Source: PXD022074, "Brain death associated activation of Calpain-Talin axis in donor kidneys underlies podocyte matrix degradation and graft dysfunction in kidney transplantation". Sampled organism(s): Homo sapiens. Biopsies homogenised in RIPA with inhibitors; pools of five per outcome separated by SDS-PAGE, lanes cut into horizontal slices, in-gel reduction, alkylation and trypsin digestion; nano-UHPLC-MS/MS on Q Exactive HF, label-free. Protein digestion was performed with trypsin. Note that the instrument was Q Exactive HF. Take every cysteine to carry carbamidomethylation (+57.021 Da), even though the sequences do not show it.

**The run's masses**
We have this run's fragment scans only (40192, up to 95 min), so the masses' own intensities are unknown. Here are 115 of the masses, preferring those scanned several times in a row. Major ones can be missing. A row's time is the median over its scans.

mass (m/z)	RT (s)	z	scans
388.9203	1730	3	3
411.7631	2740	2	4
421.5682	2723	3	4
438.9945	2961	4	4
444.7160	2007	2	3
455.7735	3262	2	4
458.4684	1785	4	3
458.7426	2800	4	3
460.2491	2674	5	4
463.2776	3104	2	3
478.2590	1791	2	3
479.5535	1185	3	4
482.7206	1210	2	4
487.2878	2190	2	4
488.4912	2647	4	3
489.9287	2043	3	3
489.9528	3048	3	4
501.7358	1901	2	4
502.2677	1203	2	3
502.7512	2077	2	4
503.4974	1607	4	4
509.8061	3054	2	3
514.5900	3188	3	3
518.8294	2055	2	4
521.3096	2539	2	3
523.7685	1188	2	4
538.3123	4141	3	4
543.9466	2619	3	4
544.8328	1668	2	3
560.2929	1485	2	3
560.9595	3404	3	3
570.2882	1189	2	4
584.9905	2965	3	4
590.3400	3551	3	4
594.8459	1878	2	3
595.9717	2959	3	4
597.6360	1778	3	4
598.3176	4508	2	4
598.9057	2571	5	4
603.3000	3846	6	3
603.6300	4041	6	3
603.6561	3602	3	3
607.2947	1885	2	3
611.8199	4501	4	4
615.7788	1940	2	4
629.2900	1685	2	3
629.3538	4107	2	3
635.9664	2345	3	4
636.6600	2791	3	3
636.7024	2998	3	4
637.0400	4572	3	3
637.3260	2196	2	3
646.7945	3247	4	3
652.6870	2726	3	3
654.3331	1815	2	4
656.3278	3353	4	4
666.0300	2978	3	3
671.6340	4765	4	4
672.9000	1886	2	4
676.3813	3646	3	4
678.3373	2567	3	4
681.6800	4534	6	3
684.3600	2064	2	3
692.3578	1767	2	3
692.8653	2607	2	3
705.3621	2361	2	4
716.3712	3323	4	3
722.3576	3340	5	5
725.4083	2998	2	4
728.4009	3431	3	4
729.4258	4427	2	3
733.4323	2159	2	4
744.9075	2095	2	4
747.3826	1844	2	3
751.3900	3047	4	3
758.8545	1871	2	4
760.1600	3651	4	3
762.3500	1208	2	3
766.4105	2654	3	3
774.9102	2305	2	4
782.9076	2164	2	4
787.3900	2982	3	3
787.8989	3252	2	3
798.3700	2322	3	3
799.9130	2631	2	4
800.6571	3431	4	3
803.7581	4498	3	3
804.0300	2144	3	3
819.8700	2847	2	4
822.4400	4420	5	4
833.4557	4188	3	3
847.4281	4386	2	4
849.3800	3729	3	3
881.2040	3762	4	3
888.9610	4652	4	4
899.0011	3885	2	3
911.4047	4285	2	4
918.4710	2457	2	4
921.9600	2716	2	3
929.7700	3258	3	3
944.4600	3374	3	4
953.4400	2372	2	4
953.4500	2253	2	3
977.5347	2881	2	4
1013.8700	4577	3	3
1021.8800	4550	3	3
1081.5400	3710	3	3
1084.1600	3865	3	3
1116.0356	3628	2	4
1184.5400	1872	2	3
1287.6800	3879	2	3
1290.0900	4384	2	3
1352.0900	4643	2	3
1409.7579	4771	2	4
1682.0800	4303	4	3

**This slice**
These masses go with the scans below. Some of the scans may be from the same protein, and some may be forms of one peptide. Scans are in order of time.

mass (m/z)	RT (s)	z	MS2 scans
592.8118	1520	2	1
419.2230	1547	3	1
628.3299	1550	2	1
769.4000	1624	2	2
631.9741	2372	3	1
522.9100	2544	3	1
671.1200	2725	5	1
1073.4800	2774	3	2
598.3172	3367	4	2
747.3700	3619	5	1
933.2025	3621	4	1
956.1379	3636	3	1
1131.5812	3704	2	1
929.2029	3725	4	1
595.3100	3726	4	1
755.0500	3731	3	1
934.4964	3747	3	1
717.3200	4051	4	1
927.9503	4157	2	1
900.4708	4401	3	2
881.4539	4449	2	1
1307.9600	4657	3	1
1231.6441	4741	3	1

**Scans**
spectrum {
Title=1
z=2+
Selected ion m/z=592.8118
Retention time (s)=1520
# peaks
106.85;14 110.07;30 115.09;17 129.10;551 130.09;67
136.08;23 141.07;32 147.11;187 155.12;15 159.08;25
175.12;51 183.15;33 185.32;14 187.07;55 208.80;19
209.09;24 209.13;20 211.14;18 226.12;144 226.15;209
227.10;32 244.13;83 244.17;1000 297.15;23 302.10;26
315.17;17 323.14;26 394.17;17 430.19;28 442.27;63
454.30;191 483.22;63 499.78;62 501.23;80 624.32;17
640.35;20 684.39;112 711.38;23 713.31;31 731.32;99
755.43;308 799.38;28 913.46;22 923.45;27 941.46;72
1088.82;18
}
Top hit: ADDKATEPLPK
How sure: high
Source protein: Glycine amidinotransferase, mitochondrial (GATM, P50440)
Annotated peaks: {"244.17": "y2", "129.10": "y1-H2O", "755.43": "y7", "226.15": "y2-H2O", "454.30": "y4", "147.11": "y1", "684.39": "y6", "731.32": "b7", "244.13": "int DK", "501.23": "b5", "941.46": "b9", "130.09": "y1-NH3", "483.22": "b5-H2O", "442.27": "y8^2+", "499.78": "y9^2+", "187.07": "b2", "183.15": "int PL-CO", "227.10": "int EP", "713.31": "b7-H2O", "430.19": "b4", "923.45": "b9-H2O", "302.10": "b3", "159.08": "a2", "209.09": "int EP-H2O", "913.46": "a9", "211.14": "int PL", "315.17": "int DKA"}

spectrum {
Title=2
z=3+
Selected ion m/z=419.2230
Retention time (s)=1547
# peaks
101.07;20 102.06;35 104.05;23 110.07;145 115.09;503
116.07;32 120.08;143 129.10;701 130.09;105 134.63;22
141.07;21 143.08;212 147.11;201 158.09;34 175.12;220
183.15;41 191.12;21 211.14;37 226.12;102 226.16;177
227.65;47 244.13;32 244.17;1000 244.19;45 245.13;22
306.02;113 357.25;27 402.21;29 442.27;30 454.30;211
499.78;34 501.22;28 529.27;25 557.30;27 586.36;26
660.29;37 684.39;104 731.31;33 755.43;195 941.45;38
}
Compared with scan 1, the neutral mass is about 71.04 Da heavier. The peaks in common include scan 1's y1, y2, y4, y6, y7, y8^2+ and y9^2+.
Top hit: AADDKATEPLPK
How sure: high
Source protein: Glycine amidinotransferase, mitochondrial (GATM, P50440)
Annotated peaks: {"244.17": "y2", "129.10": "y1-H2O", "115.09": "a2", "143.08": "b2", "454.30": "y4", "147.11": "y1", "755.43": "y7", "226.16": "y2-H2O", "130.09": "y1-NH3", "684.39": "y6", "227.65": "y4^2+", "183.15": "int PL-CO", "211.14": "int PL", "102.06": "imm(E)", "499.78": "y9^2+", "442.27": "y8^2+", "357.25": "y3"}

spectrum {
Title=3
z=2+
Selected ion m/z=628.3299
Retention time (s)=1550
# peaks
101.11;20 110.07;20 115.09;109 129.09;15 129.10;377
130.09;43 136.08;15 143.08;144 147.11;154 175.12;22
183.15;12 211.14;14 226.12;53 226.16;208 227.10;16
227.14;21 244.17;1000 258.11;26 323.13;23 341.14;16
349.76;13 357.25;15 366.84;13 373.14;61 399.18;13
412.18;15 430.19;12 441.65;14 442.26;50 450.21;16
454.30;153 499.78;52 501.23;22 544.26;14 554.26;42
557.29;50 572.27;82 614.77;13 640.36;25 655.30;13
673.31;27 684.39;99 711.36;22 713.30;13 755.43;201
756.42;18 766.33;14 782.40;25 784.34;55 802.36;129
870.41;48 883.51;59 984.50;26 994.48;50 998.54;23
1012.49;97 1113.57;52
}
Same neutral mass as scan 2, at another charge and at about the same time. The peaks in common include that scan's y1, y2, y3, y4, y6, y7, y8^2+ and y9^2+.
Top hit: AADDKATEPLPK
How sure: high
Source protein: Glycine amidinotransferase, mitochondrial (GATM, P50440)
Annotated peaks: {"244.17": "y2", "129.10": "y1-H2O", "226.16": "y2-H2O", "755.43": "y7", "147.11": "y1", "454.30": "y4", "143.08": "b2", "802.36": "b8", "115.09": "a2", "684.39": "y6", "1012.49": "b10", "572.27": "b6", "373.14": "b4", "883.51": "y8", "784.34": "b8-H2O", "1113.57": "y10", "499.78": "y9^2+", "557.29": "y10^2+", "442.26": "y8^2+", "994.48": "b10-H2O", "130.09": "y1-NH3", "554.26": "b6-H2O", "673.31": "b7", "984.50": "a10", "258.11": "b3", "998.54": "y9", "501.23": "b5", "227.14": "y2-NH3", "101.11": "imm(K)", "227.10": "int EP", "450.21": "b9^2+", "357.25": "y3", "211.14": "int PL", "655.30": "b7-H2O", "183.15": "int PL-CO"}

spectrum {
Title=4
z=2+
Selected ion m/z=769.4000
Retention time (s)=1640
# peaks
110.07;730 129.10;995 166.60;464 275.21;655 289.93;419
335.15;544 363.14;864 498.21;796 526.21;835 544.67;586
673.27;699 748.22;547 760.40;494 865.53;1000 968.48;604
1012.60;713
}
Top hit: [-17.0265]-QGGHYFPKDHLKK
How sure: fairly high
Source protein: Glycine amidinotransferase, mitochondrial (GATM, P50440)
Annotated peaks: {"865.53": "y7", "129.10": "y1-H2O", "363.14": "b4", "526.21": "b5", "498.21": "a5", "110.07": "imm(H)", "1012.60": "y8", "673.27": "b6", "275.21": "y2", "335.15": "a4", "760.40": "precursor-H2O^2+"}

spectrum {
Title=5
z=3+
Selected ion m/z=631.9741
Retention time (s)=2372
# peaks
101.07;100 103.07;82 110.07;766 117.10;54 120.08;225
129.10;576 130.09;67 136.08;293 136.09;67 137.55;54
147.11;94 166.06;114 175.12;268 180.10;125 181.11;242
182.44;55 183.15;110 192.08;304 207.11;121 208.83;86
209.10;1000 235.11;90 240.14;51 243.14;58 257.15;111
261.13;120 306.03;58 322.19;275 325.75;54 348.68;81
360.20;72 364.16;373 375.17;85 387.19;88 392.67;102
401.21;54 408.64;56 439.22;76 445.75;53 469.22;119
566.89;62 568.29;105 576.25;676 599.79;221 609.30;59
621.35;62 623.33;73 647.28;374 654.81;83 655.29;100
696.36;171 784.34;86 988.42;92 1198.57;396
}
Top hit: AHLM[+15.9949]VQPLGFHAPDCGK
How sure: high
Source protein: S-methylmethionine--homocysteine S-methyltransferase BHMT2 (BHMT2, Q9H2M3)
Annotated peaks: {"209.10": "b2", "110.07": "imm(H)", "576.25": "y5", "129.10": "y1-H2O", "1198.57": "y11", "647.28": "y6", "364.16": "y3", "322.19": "b3", "181.11": "a2", "120.08": "imm(F)", "599.79": "y11^2+", "696.36": "b6", "261.13": "int LM[+15.9949]", "469.22": "b4", "568.29": "b5", "392.67": "y7^2+", "101.07": "imm(Q)", "655.29": "y12-NH3^2+", "147.11": "y1", "988.42": "y9", "784.34": "y7", "375.17": "int M[+15.9949]VQ", "654.81": "y12-H2O^2+", "348.68": "b6^2+", "623.33": "int PLGFHA", "360.20": "int LM[+15.9949]V", "130.09": "y1-NH3"}

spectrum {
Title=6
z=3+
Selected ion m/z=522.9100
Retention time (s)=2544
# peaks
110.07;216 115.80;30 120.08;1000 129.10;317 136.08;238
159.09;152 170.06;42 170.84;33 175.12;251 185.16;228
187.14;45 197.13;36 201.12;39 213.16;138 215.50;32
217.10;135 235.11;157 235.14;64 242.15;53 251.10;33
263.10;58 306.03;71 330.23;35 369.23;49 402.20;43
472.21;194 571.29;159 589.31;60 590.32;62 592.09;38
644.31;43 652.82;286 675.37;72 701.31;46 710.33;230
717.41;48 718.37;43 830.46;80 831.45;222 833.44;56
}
Top hit: FDYVWLRDHCR
How sure: fairly high
Source protein: Trimethyllysine dioxygenase, mitochondrial (TMLHE, Q9NVH6)
Annotated peaks: {"120.08": "imm(F)", "652.82": "y9^2+", "175.12": "y1", "136.08": "imm(Y)", "710.33": "y10^2+", "110.07": "imm(H)", "472.21": "y3", "571.29": "y8^2+", "235.11": "a2", "159.09": "imm(W)", "263.10": "b2", "644.31": "y9-NH3^2+"}

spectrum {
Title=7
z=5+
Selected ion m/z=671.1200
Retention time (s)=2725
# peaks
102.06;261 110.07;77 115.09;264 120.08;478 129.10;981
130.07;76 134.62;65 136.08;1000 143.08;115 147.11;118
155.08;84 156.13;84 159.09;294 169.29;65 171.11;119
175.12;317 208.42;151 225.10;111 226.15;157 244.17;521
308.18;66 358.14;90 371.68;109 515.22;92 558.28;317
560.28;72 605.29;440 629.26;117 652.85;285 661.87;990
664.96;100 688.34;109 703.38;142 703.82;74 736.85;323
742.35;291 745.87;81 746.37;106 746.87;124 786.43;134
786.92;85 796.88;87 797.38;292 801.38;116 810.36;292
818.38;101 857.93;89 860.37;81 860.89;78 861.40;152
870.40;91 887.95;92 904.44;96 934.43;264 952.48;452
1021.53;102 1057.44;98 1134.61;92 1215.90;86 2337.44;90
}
Top hit: GAKWTTAPKPTM[+15.9949]ADELYNQDYPIHSVEDR selected as M+2
How sure: low
Other candidates: GAKW[+15.9949]TTAPKPTMADELYNQDYPIHSVEDR selected as M+2 (very low); GAKWTTAPKPTM[+15.9949]ADELYN[+0.9840]QDYPIHSVEDR selected as M+1 (very low)
Source protein: Glycine amidinotransferase, mitochondrial (GATM, P50440)
Annotated peaks, assuming the first: {"136.08": "imm(Y)", "120.08": "b3-H2O^2+", "952.48": "y8", "605.29": "y5", "736.85": "b14^2+", "558.28": "y9^2+", "175.12": "y1", "159.09": "imm(W)", "742.35": "y6", "102.06": "imm(E)", "801.38": "b15^2+", "371.68": "y6^2+", "818.38": "y13^2+", "664.96": "y16^3+", "358.14": "int NQD", "857.93": "b16^2+", "110.07": "imm(H)"}

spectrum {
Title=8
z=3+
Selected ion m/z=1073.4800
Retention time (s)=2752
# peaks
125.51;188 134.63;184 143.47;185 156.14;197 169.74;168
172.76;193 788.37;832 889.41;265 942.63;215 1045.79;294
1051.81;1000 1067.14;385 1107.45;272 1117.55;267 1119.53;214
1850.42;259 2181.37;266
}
Top hit: ESDRPVAVTM[+15.9949]CIGPEGDMHDITPGECAVR selected as M+3
How sure: very low
Other candidates: ESDRPVAVTMCIGPEGDM[+15.9949]HDITPGECAVR selected as M+3 (very low)
Source protein: S-methylmethionine--homocysteine S-methyltransferase BHMT2 (BHMT2, Q9H2M3), if the peptide is right
Annotated peaks, assuming the first: {"788.37": "y7", "1107.45": "b20^2+", "1117.55": "y10", "889.41": "y8"}

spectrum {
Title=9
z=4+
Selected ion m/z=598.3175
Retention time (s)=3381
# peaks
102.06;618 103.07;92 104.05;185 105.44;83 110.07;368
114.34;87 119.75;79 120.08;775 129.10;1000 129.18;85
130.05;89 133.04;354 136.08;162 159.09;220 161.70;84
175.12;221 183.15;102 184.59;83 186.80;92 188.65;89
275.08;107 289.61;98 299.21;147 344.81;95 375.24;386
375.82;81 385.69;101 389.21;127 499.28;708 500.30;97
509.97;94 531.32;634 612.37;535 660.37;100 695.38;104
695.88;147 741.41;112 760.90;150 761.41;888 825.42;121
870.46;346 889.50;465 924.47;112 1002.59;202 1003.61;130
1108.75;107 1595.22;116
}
Top hit: KAVAEIEEMCNILKTEGVTVR
How sure: high
Source protein: Glycine amidinotransferase, mitochondrial (GATM, P50440)
Annotated peaks: {"761.41": "y7", "499.28": "b5", "531.32": "y5", "102.06": "imm(E)", "612.37": "b6", "889.50": "y8", "375.24": "y3", "133.04": "imm(C(cam))", "870.46": "b8", "175.12": "y1", "1002.59": "y9", "104.05": "imm(M)", "760.90": "y13^2+", "299.21": "b3", "825.42": "y14^2+", "741.41": "b7", "275.08": "int CN", "695.38": "y12^2+", "660.37": "y6"}

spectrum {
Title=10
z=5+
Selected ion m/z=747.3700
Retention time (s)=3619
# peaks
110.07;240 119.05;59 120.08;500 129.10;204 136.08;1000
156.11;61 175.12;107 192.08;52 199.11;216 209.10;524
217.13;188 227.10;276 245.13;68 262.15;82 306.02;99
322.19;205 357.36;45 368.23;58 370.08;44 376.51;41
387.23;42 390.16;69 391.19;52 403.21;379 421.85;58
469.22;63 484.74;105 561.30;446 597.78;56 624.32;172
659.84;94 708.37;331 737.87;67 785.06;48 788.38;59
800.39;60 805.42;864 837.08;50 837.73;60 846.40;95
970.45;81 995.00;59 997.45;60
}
Top hit: AHLM[+15.9949]VQPLGFHAPDCGKEGFVDLPEYPFGLESR selected as M+3
How sure: fairly high
Source protein: S-methylmethionine--homocysteine S-methyltransferase BHMT2 (BHMT2, Q9H2M3)
Annotated peaks: {"136.08": "imm(Y)", "805.42": "y7", "209.10": "b2", "120.08": "imm(F)", "561.30": "y5", "403.21": "y7^2+", "708.37": "y6", "227.10": "int PE", "110.07": "imm(H)", "199.11": "int PE-CO", "322.19": "b3", "624.32": "b11^2+", "175.12": "y1", "484.74": "y8^2+", "659.84": "b12^2+", "262.15": "y2", "390.16": "int PEY", "245.13": "y2-NH3", "469.22": "b4", "597.78": "y10^2+", "391.19": "y3"}

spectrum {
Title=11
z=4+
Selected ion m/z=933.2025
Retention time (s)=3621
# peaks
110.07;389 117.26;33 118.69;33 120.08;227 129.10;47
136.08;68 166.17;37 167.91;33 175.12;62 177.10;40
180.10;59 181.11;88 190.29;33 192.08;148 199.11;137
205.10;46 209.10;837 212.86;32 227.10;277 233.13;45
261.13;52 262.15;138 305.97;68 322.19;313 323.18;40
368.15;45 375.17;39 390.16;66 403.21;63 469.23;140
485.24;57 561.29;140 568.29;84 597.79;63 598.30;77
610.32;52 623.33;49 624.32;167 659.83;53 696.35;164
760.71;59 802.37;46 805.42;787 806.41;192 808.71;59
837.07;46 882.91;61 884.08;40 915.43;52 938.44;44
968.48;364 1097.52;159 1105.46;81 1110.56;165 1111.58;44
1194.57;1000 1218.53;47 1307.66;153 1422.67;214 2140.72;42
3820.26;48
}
Compared with scan 5, the neutral mass is about 1835.88 Da heavier. Shared peaks include scan 5's b2, b3, b4, b5 and b6.
Top hit: AHLM[+15.9949]VQPLGFHAPDCGKEGFVDLPEYPFGLESR
How sure: high
Source protein: S-methylmethionine--homocysteine S-methyltransferase BHMT2 (BHMT2, Q9H2M3)
Annotated peaks: {"1194.57": "y10", "209.10": "b2", "805.42": "y7", "110.07": "imm(H)", "968.48": "y8", "322.19": "b3", "227.10": "int PE", "120.08": "imm(F)", "1422.67": "y12", "624.32": "b11^2+", "1110.56": "b10", "696.35": "b6", "1097.52": "y9", "1307.66": "y11", "561.29": "y5", "469.23": "b4", "262.15": "y2", "199.11": "int PE-CO", "181.11": "a2", "568.29": "b5", "598.30": "y10^2+ iso1", "136.08": "imm(Y)", "390.16": "int PEY", "403.21": "y7^2+", "597.79": "y10^2+", "175.12": "y1", "659.83": "b12^2+", "261.13": "int LM[+15.9949]", "915.43": "y32^4+", "623.33": "int PLGFHA", "205.10": "int GF", "233.13": "int LM[+15.9949]-CO", "938.44": "b17^2+", "177.10": "int GF-CO"}

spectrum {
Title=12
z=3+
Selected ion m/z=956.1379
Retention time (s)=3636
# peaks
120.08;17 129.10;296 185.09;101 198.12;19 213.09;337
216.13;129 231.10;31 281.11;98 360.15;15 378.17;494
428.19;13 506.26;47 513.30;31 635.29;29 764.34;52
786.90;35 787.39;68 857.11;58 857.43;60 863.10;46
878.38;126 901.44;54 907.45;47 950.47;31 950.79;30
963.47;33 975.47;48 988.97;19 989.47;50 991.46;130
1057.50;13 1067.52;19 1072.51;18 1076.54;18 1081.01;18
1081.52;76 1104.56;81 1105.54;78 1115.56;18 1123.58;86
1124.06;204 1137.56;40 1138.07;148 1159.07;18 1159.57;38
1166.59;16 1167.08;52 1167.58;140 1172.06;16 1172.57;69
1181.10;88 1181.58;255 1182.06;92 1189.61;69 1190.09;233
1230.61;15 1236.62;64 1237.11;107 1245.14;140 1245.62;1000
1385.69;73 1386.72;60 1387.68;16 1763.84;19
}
Top hit: REYWENLLPASGRPFCPSLSKPDF
How sure: high
Source protein: S-methylmethionine--homocysteine S-methyltransferase BHMT2 (BHMT2, Q9H2M3)
Annotated peaks: {"378.17": "y3", "991.46": "b7", "878.38": "b6", "1237.11": "b21-NH3^2+ iso1", "281.11": "y2", "1104.56": "b8", "1172.57": "b20-NH3^2+", "1236.62": "b21-NH3^2+", "764.34": "b5", "506.26": "y4", "1137.56": "b19^2+", "786.90": "b13^2+", "963.47": "a7", "513.30": "int PSLSK", "635.29": "b4", "988.97": "b16^2+", "1081.01": "b18^2+", "1072.51": "b18-NH3^2+", "120.08": "imm(F)", "1172.06": "b20-H2O^2+", "360.15": "y3-H2O"}

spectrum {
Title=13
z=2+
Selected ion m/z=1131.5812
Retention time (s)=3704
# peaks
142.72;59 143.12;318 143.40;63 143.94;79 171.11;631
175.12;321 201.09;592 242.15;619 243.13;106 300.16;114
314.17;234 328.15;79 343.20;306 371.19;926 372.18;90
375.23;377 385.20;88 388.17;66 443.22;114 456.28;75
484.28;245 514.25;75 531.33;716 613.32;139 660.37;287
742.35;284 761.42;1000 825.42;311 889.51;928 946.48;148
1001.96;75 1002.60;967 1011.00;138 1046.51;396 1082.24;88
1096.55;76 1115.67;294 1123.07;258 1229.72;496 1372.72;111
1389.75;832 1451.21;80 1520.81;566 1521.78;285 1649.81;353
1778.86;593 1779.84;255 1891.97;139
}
Compared with scan 9, the neutral mass is about 128.09 Da lighter. Shared peaks include that scan's y1, y3, y5, y6, y7, y8, y9 and y14^2+. Shifted by that mass: that scan's b3 to 171.11 (b2 here), b5 to 371.19 (b4 here), b6 to 484.28 (b5 here), b7 to 613.32 (b6 here), b8 to 742.35 (b7 here).
Top hit: AVAEIEEMCNILKTEGVTVR
How sure: high
Source protein: Glycine amidinotransferase, mitochondrial (GATM, P50440)
Annotated peaks: {"761.42": "y7", "1002.60": "y9", "889.51": "y8", "371.19": "b4", "1389.75": "y12", "531.33": "y5", "171.11": "b2", "242.15": "b3", "1778.86": "y15", "201.09": "int AE", "1520.81": "y13", "1229.72": "y11", "1046.51": "y18^2+", "375.23": "y3", "1649.81": "y14", "175.12": "y1", "143.12": "a2", "825.42": "y14^2+", "343.20": "a4", "1115.67": "y10", "660.37": "y6", "742.35": "b7", "1123.07": "precursor-NH3^2+", "484.28": "b5", "314.17": "int AEI", "946.48": "y16^2+", "1891.97": "y16", "613.32": "b6", "1011.00": "y17^2+", "300.16": "int VAE", "443.22": "int AEIE", "1372.72": "y12-NH3", "243.13": "int EI", "372.18": "int EIE", "456.28": "a5"}

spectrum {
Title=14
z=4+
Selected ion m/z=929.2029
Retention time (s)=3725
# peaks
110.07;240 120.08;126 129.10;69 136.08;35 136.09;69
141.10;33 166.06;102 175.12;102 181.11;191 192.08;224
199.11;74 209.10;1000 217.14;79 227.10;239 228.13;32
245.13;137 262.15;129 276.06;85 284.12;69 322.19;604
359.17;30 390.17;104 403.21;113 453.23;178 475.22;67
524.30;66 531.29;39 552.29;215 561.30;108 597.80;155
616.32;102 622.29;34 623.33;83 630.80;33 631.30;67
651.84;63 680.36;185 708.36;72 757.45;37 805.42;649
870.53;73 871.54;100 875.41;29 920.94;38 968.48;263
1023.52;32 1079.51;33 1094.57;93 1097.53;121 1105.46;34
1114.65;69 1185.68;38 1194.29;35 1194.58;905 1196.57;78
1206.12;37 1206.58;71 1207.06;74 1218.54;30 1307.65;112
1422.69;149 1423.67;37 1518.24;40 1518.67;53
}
Against scan 11, this peptide measures about 16.00 Da lighter. Shared peaks include that scan's y7, y7^2+, y8, y9, y10, y10^2+, y11 and y12. Moved by the same mass, divided by the ion's charge: scan 11's b4 to 453.23, b5 to 552.29, b6 to 680.36, b10 to 1094.57, b11^2+ to 616.32.
Top hit: AHLMVQPLGFHAPDCGKEGFVDLPEYPFGLESR
How sure: high
Source protein: S-methylmethionine--homocysteine S-methyltransferase BHMT2 (BHMT2, Q9H2M3)
Annotated peaks: {"209.10": "b2", "1194.58": "y10", "805.42": "y7", "322.19": "b3", "968.48": "y8", "110.07": "imm(H)", "227.10": "int PE", "552.29": "b5", "181.11": "a2", "680.36": "b6", "453.23": "b4", "597.80": "y10^2+", "1422.69": "y12", "245.13": "int LM", "262.15": "y2", "120.08": "imm(F)", "1097.53": "y9", "403.21": "y7^2+", "1307.65": "y11", "561.30": "y5", "390.17": "int PEY", "175.12": "y1", "616.32": "b11^2+", "1094.57": "b10", "276.06": "int DC", "623.33": "int PLGFHA", "217.14": "int LM-CO", "199.11": "int PE-CO", "708.36": "y6", "1206.58": "y21^2+", "284.12": "int APD", "524.30": "a5", "651.84": "b12^2+", "136.08": "imm(Y)", "1079.51": "y9-H2O", "228.13": "int VQ", "359.17": "int MVQ"}

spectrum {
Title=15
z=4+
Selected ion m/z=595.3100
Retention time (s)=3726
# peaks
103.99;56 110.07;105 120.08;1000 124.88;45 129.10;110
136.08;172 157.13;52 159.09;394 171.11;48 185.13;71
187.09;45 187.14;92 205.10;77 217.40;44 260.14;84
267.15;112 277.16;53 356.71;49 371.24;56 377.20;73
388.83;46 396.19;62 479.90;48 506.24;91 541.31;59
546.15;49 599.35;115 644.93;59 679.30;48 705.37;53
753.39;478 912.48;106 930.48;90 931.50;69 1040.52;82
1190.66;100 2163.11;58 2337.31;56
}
Top hit: TIRLDETTLFFTWPDGHVTK selected as M+1
How sure: fairly high
Source protein: Trimethyllysine dioxygenase, mitochondrial (TMLHE, Q9NVH6)
Annotated peaks: {"120.08": "imm(F)", "753.39": "y7", "159.09": "imm(W)", "599.35": "b5", "129.10": "y1-H2O", "912.48": "b8-H2O", "110.07": "imm(H)", "1190.66": "b10", "187.14": "a2", "506.24": "int PDGHV", "930.48": "b8", "1040.52": "y9", "377.20": "y7^2+", "396.19": "int FFT", "541.31": "y5", "2163.11": "y18", "371.24": "b3"}

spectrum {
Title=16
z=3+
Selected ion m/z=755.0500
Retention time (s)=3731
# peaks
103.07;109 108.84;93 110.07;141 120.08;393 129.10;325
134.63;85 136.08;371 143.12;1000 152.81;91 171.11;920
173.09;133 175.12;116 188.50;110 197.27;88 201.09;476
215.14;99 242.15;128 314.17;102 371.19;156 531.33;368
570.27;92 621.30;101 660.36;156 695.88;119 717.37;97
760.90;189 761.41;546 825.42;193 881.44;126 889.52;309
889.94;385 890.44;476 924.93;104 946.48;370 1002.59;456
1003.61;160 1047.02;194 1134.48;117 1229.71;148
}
Top hit: AVAEIEEMCNILKTEGVTVR selected as M+1
How sure: fairly high
Source protein: Glycine amidinotransferase, mitochondrial (GATM, P50440)
Annotated peaks: {"143.12": "a2", "171.11": "b2", "761.41": "y7", "890.44": "y15^2+ iso1", "201.09": "int AE", "1002.59": "y9", "889.94": "y15^2+", "946.48": "y16^2+", "531.33": "y5", "889.52": "y8", "825.42": "y14^2+", "760.90": "y13^2+", "660.36": "y6", "371.19": "b4", "1229.71": "y11", "173.09": "int AE-CO", "242.15": "b3", "881.44": "y15-NH3^2+", "175.12": "y1", "314.17": "int AEI"}

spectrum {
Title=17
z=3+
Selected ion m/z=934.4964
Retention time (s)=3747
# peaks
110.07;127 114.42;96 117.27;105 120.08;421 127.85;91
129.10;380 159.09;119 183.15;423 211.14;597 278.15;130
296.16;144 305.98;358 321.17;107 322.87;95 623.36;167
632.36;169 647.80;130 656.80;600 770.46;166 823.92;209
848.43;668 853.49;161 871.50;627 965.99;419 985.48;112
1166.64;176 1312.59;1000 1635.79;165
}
Top hit: KAGWTIITPPTPIIPDDHPLWMSSK
How sure: fairly high
Source protein: Glycine amidinotransferase, mitochondrial (GATM, P50440)
Annotated peaks: {"1312.59": "y11", "848.43": "y7", "871.50": "b8", "656.80": "y11^2+", "211.14": "int PI", "183.15": "int PI-CO", "120.08": "b3-H2O^2+", "965.99": "y17^2+", "129.10": "y1-H2O", "1166.64": "b11", "632.36": "b12^2+", "623.36": "b12-H2O^2+", "770.46": "b7", "1635.79": "y14", "853.49": "b8-H2O", "296.16": "int TPP", "278.15": "int TPP-H2O", "647.80": "y11-H2O^2+", "110.07": "imm(H)", "159.09": "imm(W)", "985.48": "y8", "321.17": "y3"}

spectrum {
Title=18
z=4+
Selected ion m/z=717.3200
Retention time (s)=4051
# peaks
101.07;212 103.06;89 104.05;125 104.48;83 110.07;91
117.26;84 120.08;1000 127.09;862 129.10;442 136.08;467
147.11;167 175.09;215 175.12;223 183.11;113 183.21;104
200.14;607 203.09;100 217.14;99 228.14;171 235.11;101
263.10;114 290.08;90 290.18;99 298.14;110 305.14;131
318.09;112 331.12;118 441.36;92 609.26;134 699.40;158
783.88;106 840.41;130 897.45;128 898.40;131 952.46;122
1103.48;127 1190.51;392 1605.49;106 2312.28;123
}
Top hit: AMFDSDFKQAEEYLSFAFEHCHR selected as M+1
How sure: fairly high
Source protein: PCI domain-containing protein 2 (PCID2, Q5JVF3)
Annotated peaks: {"120.08": "imm(F)", "136.08": "imm(Y)", "1190.51": "y9", "175.12": "y1", "175.09": "a2", "101.07": "imm(Q)", "609.26": "y4", "305.14": "y4^2+", "898.40": "y14^2+", "1103.48": "y8", "104.05": "imm(M)", "318.09": "int DSD", "203.09": "b2", "110.07": "imm(H)"}

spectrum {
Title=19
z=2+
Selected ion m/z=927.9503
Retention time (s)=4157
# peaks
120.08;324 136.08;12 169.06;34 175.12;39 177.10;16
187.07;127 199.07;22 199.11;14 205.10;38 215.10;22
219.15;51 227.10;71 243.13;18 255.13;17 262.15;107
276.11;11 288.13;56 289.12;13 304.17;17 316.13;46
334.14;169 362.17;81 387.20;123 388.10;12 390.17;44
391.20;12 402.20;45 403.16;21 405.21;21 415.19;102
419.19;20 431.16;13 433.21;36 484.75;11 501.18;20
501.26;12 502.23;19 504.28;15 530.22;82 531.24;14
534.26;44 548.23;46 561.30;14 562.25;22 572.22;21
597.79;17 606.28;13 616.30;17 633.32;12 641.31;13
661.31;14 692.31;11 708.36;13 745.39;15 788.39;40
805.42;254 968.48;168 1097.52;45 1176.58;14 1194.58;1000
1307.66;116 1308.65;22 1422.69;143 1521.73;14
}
Compared with scan 14, the neutral mass is about 1858.90 Da lighter. The peaks in common include scan 14's y6, y7, y8, y9, y10, y10^2+, y11 and y12.
Top hit: EGFVDLPEYPFGLESR
How sure: high
Source protein: S-methylmethionine--homocysteine S-methyltransferase BHMT2 (BHMT2, Q9H2M3)
Annotated peaks: {"1194.58": "y10", "120.08": "imm(F)", "805.42": "y7", "334.14": "b3", "968.48": "y8", "1422.69": "y12", "187.07": "b2", "1307.66": "y11", "262.15": "y2", "530.22": "b5-H2O", "362.17": "int FVD", "227.10": "int PE", "316.13": "b3-H2O", "548.23": "b5", "1097.52": "y9", "390.17": "int PEY", "788.39": "y7-NH3", "175.12": "y1", "205.10": "int GF", "433.21": "b4", "169.06": "b2-H2O", "215.10": "int VD", "405.21": "a4", "419.19": "int GFVD", "243.13": "int LE", "304.17": "int GFV", "597.79": "y10^2+", "177.10": "int GF-CO", "504.28": "y4", "1521.73": "y13", "661.31": "b6", "1176.58": "y10-H2O", "561.30": "y5", "199.11": "int PE-CO", "708.36": "y6", "391.20": "y3", "633.32": "a6", "136.08": "imm(Y)", "484.75": "y8^2+"}

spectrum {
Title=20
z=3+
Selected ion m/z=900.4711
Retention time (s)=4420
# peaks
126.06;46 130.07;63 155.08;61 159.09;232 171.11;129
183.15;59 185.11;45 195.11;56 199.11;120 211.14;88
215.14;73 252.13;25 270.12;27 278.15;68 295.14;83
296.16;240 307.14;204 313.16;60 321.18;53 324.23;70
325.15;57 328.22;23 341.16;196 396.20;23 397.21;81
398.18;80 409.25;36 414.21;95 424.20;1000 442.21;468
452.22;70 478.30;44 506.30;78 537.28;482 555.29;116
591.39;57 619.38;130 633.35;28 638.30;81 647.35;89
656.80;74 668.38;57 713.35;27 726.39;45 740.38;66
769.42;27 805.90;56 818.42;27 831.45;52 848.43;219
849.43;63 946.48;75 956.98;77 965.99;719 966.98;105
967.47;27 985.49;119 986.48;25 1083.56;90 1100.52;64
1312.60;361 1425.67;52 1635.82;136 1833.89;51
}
Relative to scan 17, the neutral mass is about 102.08 Da lighter. Recurring here: that scan's y3, y7, y8, y11, y11^2+, y14 and y17^2+. Shifted by that mass: that scan's b7 to 668.38 (b6 here), b8 to 769.42 (b7 here).
Top hit: [+26.0157]-AGWTIITPPTPIIPDDHPLWMSSK
How sure: fairly high
Source protein: Glycine amidinotransferase, mitochondrial (GATM, P50440)
Annotated peaks: {"424.20": "b4-H2O", "965.99": "y17^2+", "537.28": "b5-H2O", "442.21": "b4", "1312.60": "y11", "296.16": "int TPP", "159.09": "imm(W)", "848.43": "y7", "341.16": "b3", "1635.82": "y14", "619.38": "int PPTPII", "171.11": "int TP-CO", "199.11": "int TP", "985.49": "y8", "555.29": "b5", "414.21": "a4", "211.14": "int PI", "397.21": "int TPPT", "638.30": "y5", "506.30": "int PPTPI", "956.98": "y17-H2O^2+", "656.80": "y11^2+", "215.14": "int TI", "452.22": "y4", "324.23": "int PII", "278.15": "int TPP-H2O", "1100.52": "y9", "155.08": "b2", "183.15": "int PI-CO", "668.38": "b6", "195.11": "int PP", "321.18": "y3", "818.42": "y14^2+", "769.42": "b7", "713.35": "y12^2+", "328.22": "int TII"}

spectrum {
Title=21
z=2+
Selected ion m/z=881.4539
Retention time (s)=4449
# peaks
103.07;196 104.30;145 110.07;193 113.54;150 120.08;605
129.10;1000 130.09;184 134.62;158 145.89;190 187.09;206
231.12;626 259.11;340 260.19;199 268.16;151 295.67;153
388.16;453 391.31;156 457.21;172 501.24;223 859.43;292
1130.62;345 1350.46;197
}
Top hit: [+26.0157]-TMELMKEGLEWAGLK
How sure: low
Source protein: S-methylmethionine--homocysteine S-methyltransferase BHMT2 (BHMT2, Q9H2M3), if the peptide is right
Annotated peaks: {"129.10": "y1-H2O", "231.12": "a2", "388.16": "b3", "1130.62": "y10", "259.11": "b2", "501.24": "b4", "260.19": "y2", "130.09": "y1-NH3"}

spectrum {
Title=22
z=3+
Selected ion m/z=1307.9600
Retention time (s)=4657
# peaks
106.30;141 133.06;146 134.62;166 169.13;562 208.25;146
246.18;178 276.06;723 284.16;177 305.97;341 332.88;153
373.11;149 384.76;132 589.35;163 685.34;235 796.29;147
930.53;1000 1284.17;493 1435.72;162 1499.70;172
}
Top hit: DCPVSSYNEWDPLEEVIVGRAENACVPPFTIEVK selected as M+2
How sure: low
Other candidates: DCPVSSYN[+0.9840]EWDPLEEVIVGRAENACVPPFTIEVK selected as M+1 (very low)
Source protein: Glycine amidinotransferase, mitochondrial (GATM, P50440), if the peptide is right
Annotated peaks, assuming the first: {"930.53": "y8", "276.06": "b2", "1284.17": "y23^2+", "246.18": "y2", "284.16": "int PVS", "589.35": "y5", "373.11": "b3"}

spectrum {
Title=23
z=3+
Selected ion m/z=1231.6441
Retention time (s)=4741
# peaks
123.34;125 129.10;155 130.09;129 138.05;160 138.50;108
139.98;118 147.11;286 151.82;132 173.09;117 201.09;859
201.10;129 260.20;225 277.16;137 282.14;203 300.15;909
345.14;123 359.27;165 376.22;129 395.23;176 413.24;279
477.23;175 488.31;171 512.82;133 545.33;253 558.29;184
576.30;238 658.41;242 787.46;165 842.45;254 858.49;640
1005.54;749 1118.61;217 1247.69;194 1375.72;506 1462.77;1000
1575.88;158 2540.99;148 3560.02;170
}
Top hit: EAVLYVDSQEAALKESGDVLLSGAEIFAELGEVIK
How sure: high
Source protein: Ketimine reductase mu-crystallin (CRYM, Q14894)
Annotated peaks: {"1462.77": "y14", "300.15": "b3", "201.09": "b2", "1005.54": "y9", "858.49": "y8", "1375.72": "y13", "147.11": "y1", "413.24": "b4", "545.33": "y5", "658.41": "y6", "576.30": "b5", "260.20": "y2", "282.14": "b3-H2O", "1247.69": "y11", "558.29": "b5-H2O", "395.23": "b4-H2O", "488.31": "y4", "359.27": "y3", "787.46": "y7", "1575.88": "y15", "129.10": "y1-H2O", "277.16": "int LY", "376.22": "int VLY", "130.09": "y1-NH3", "345.14": "int SQE", "173.09": "a2"}

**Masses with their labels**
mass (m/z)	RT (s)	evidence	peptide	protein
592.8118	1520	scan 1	ADDKATEPLPK	GATM
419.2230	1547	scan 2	AADDKATEPLPK	GATM
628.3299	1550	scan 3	AADDKATEPLPK	GATM
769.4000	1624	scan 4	[-17.0265]-QGGHYFPKDHLKK	GATM
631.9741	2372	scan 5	AHLM[+15.9949]VQPLGFHAPDCGK	BHMT2
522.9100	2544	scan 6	FDYVWLRDHCR	TMLHE
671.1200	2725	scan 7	GAKWTTAPKPTM[+15.9949]ADELYNQDYPIHSVEDR selected as M+2 (modification uncertain)	GATM
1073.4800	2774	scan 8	ESDRPVAVTM[+15.9949]CIGPEGDMHDITPGECAVR selected as M+3 (only a guess)	BHMT2, if the peptide is right
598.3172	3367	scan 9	KAVAEIEEMCNILKTEGVTVR	GATM
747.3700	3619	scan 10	AHLM[+15.9949]VQPLGFHAPDCGKEGFVDLPEYPFGLESR selected as M+3	BHMT2
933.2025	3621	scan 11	AHLM[+15.9949]VQPLGFHAPDCGKEGFVDLPEYPFGLESR	BHMT2
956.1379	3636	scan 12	REYWENLLPASGRPFCPSLSKPDF	BHMT2
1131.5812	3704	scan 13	AVAEIEEMCNILKTEGVTVR	GATM
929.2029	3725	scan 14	AHLMVQPLGFHAPDCGKEGFVDLPEYPFGLESR	BHMT2
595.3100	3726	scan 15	TIRLDETTLFFTWPDGHVTK selected as M+1	TMLHE
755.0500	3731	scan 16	AVAEIEEMCNILKTEGVTVR selected as M+1	GATM
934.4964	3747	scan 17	KAGWTIITPPTPIIPDDHPLWMSSK	GATM
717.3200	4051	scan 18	AMFDSDFKQAEEYLSFAFEHCHR selected as M+1	PCID2
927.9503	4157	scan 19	EGFVDLPEYPFGLESR	BHMT2
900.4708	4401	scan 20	[+26.0157]-AGWTIITPPTPIIPDDHPLWMSSK	GATM
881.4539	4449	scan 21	[+26.0157]-TMELMKEGLEWAGLK (only a guess)	BHMT2, if the peptide is right
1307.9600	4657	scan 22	DCPVSSYNEWDPLEEVIVGRAENACVPPFTIEVK selected as M+2 (uncertain)	GATM, if the peptide is right
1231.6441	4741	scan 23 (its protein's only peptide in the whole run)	EAVLYVDSQEAALKESGDVLLSGAEIFAELGEVIK	CRYM (rests on one peptide)

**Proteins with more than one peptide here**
- Scans 1, 2, 3, 4, 7, 9, 13, 16, 17 and 20: 8 peptides of Glycine amidinotransferase, mitochondrial (GATM, P50440). These scans cover residues 51-62, 110-142, 207-235 and 332-356 of its 423 residues. Scan 22 may belong here too.
- Scans 5, 10, 11, 12, 14 and 19: 4 peptides of S-methylmethionine--homocysteine S-methyltransferase BHMT2 (BHMT2, Q9H2M3). These scans cover residues 233-265 and 340-363 of its 363 residues. Scans 8 and 21 may belong here too.
- Scans 6 and 15: 2 peptides of Trimethyllysine dioxygenase, mitochondrial (TMLHE, Q9NVH6). These scans cover residues 71-81 and 108-127 of its 421 residues.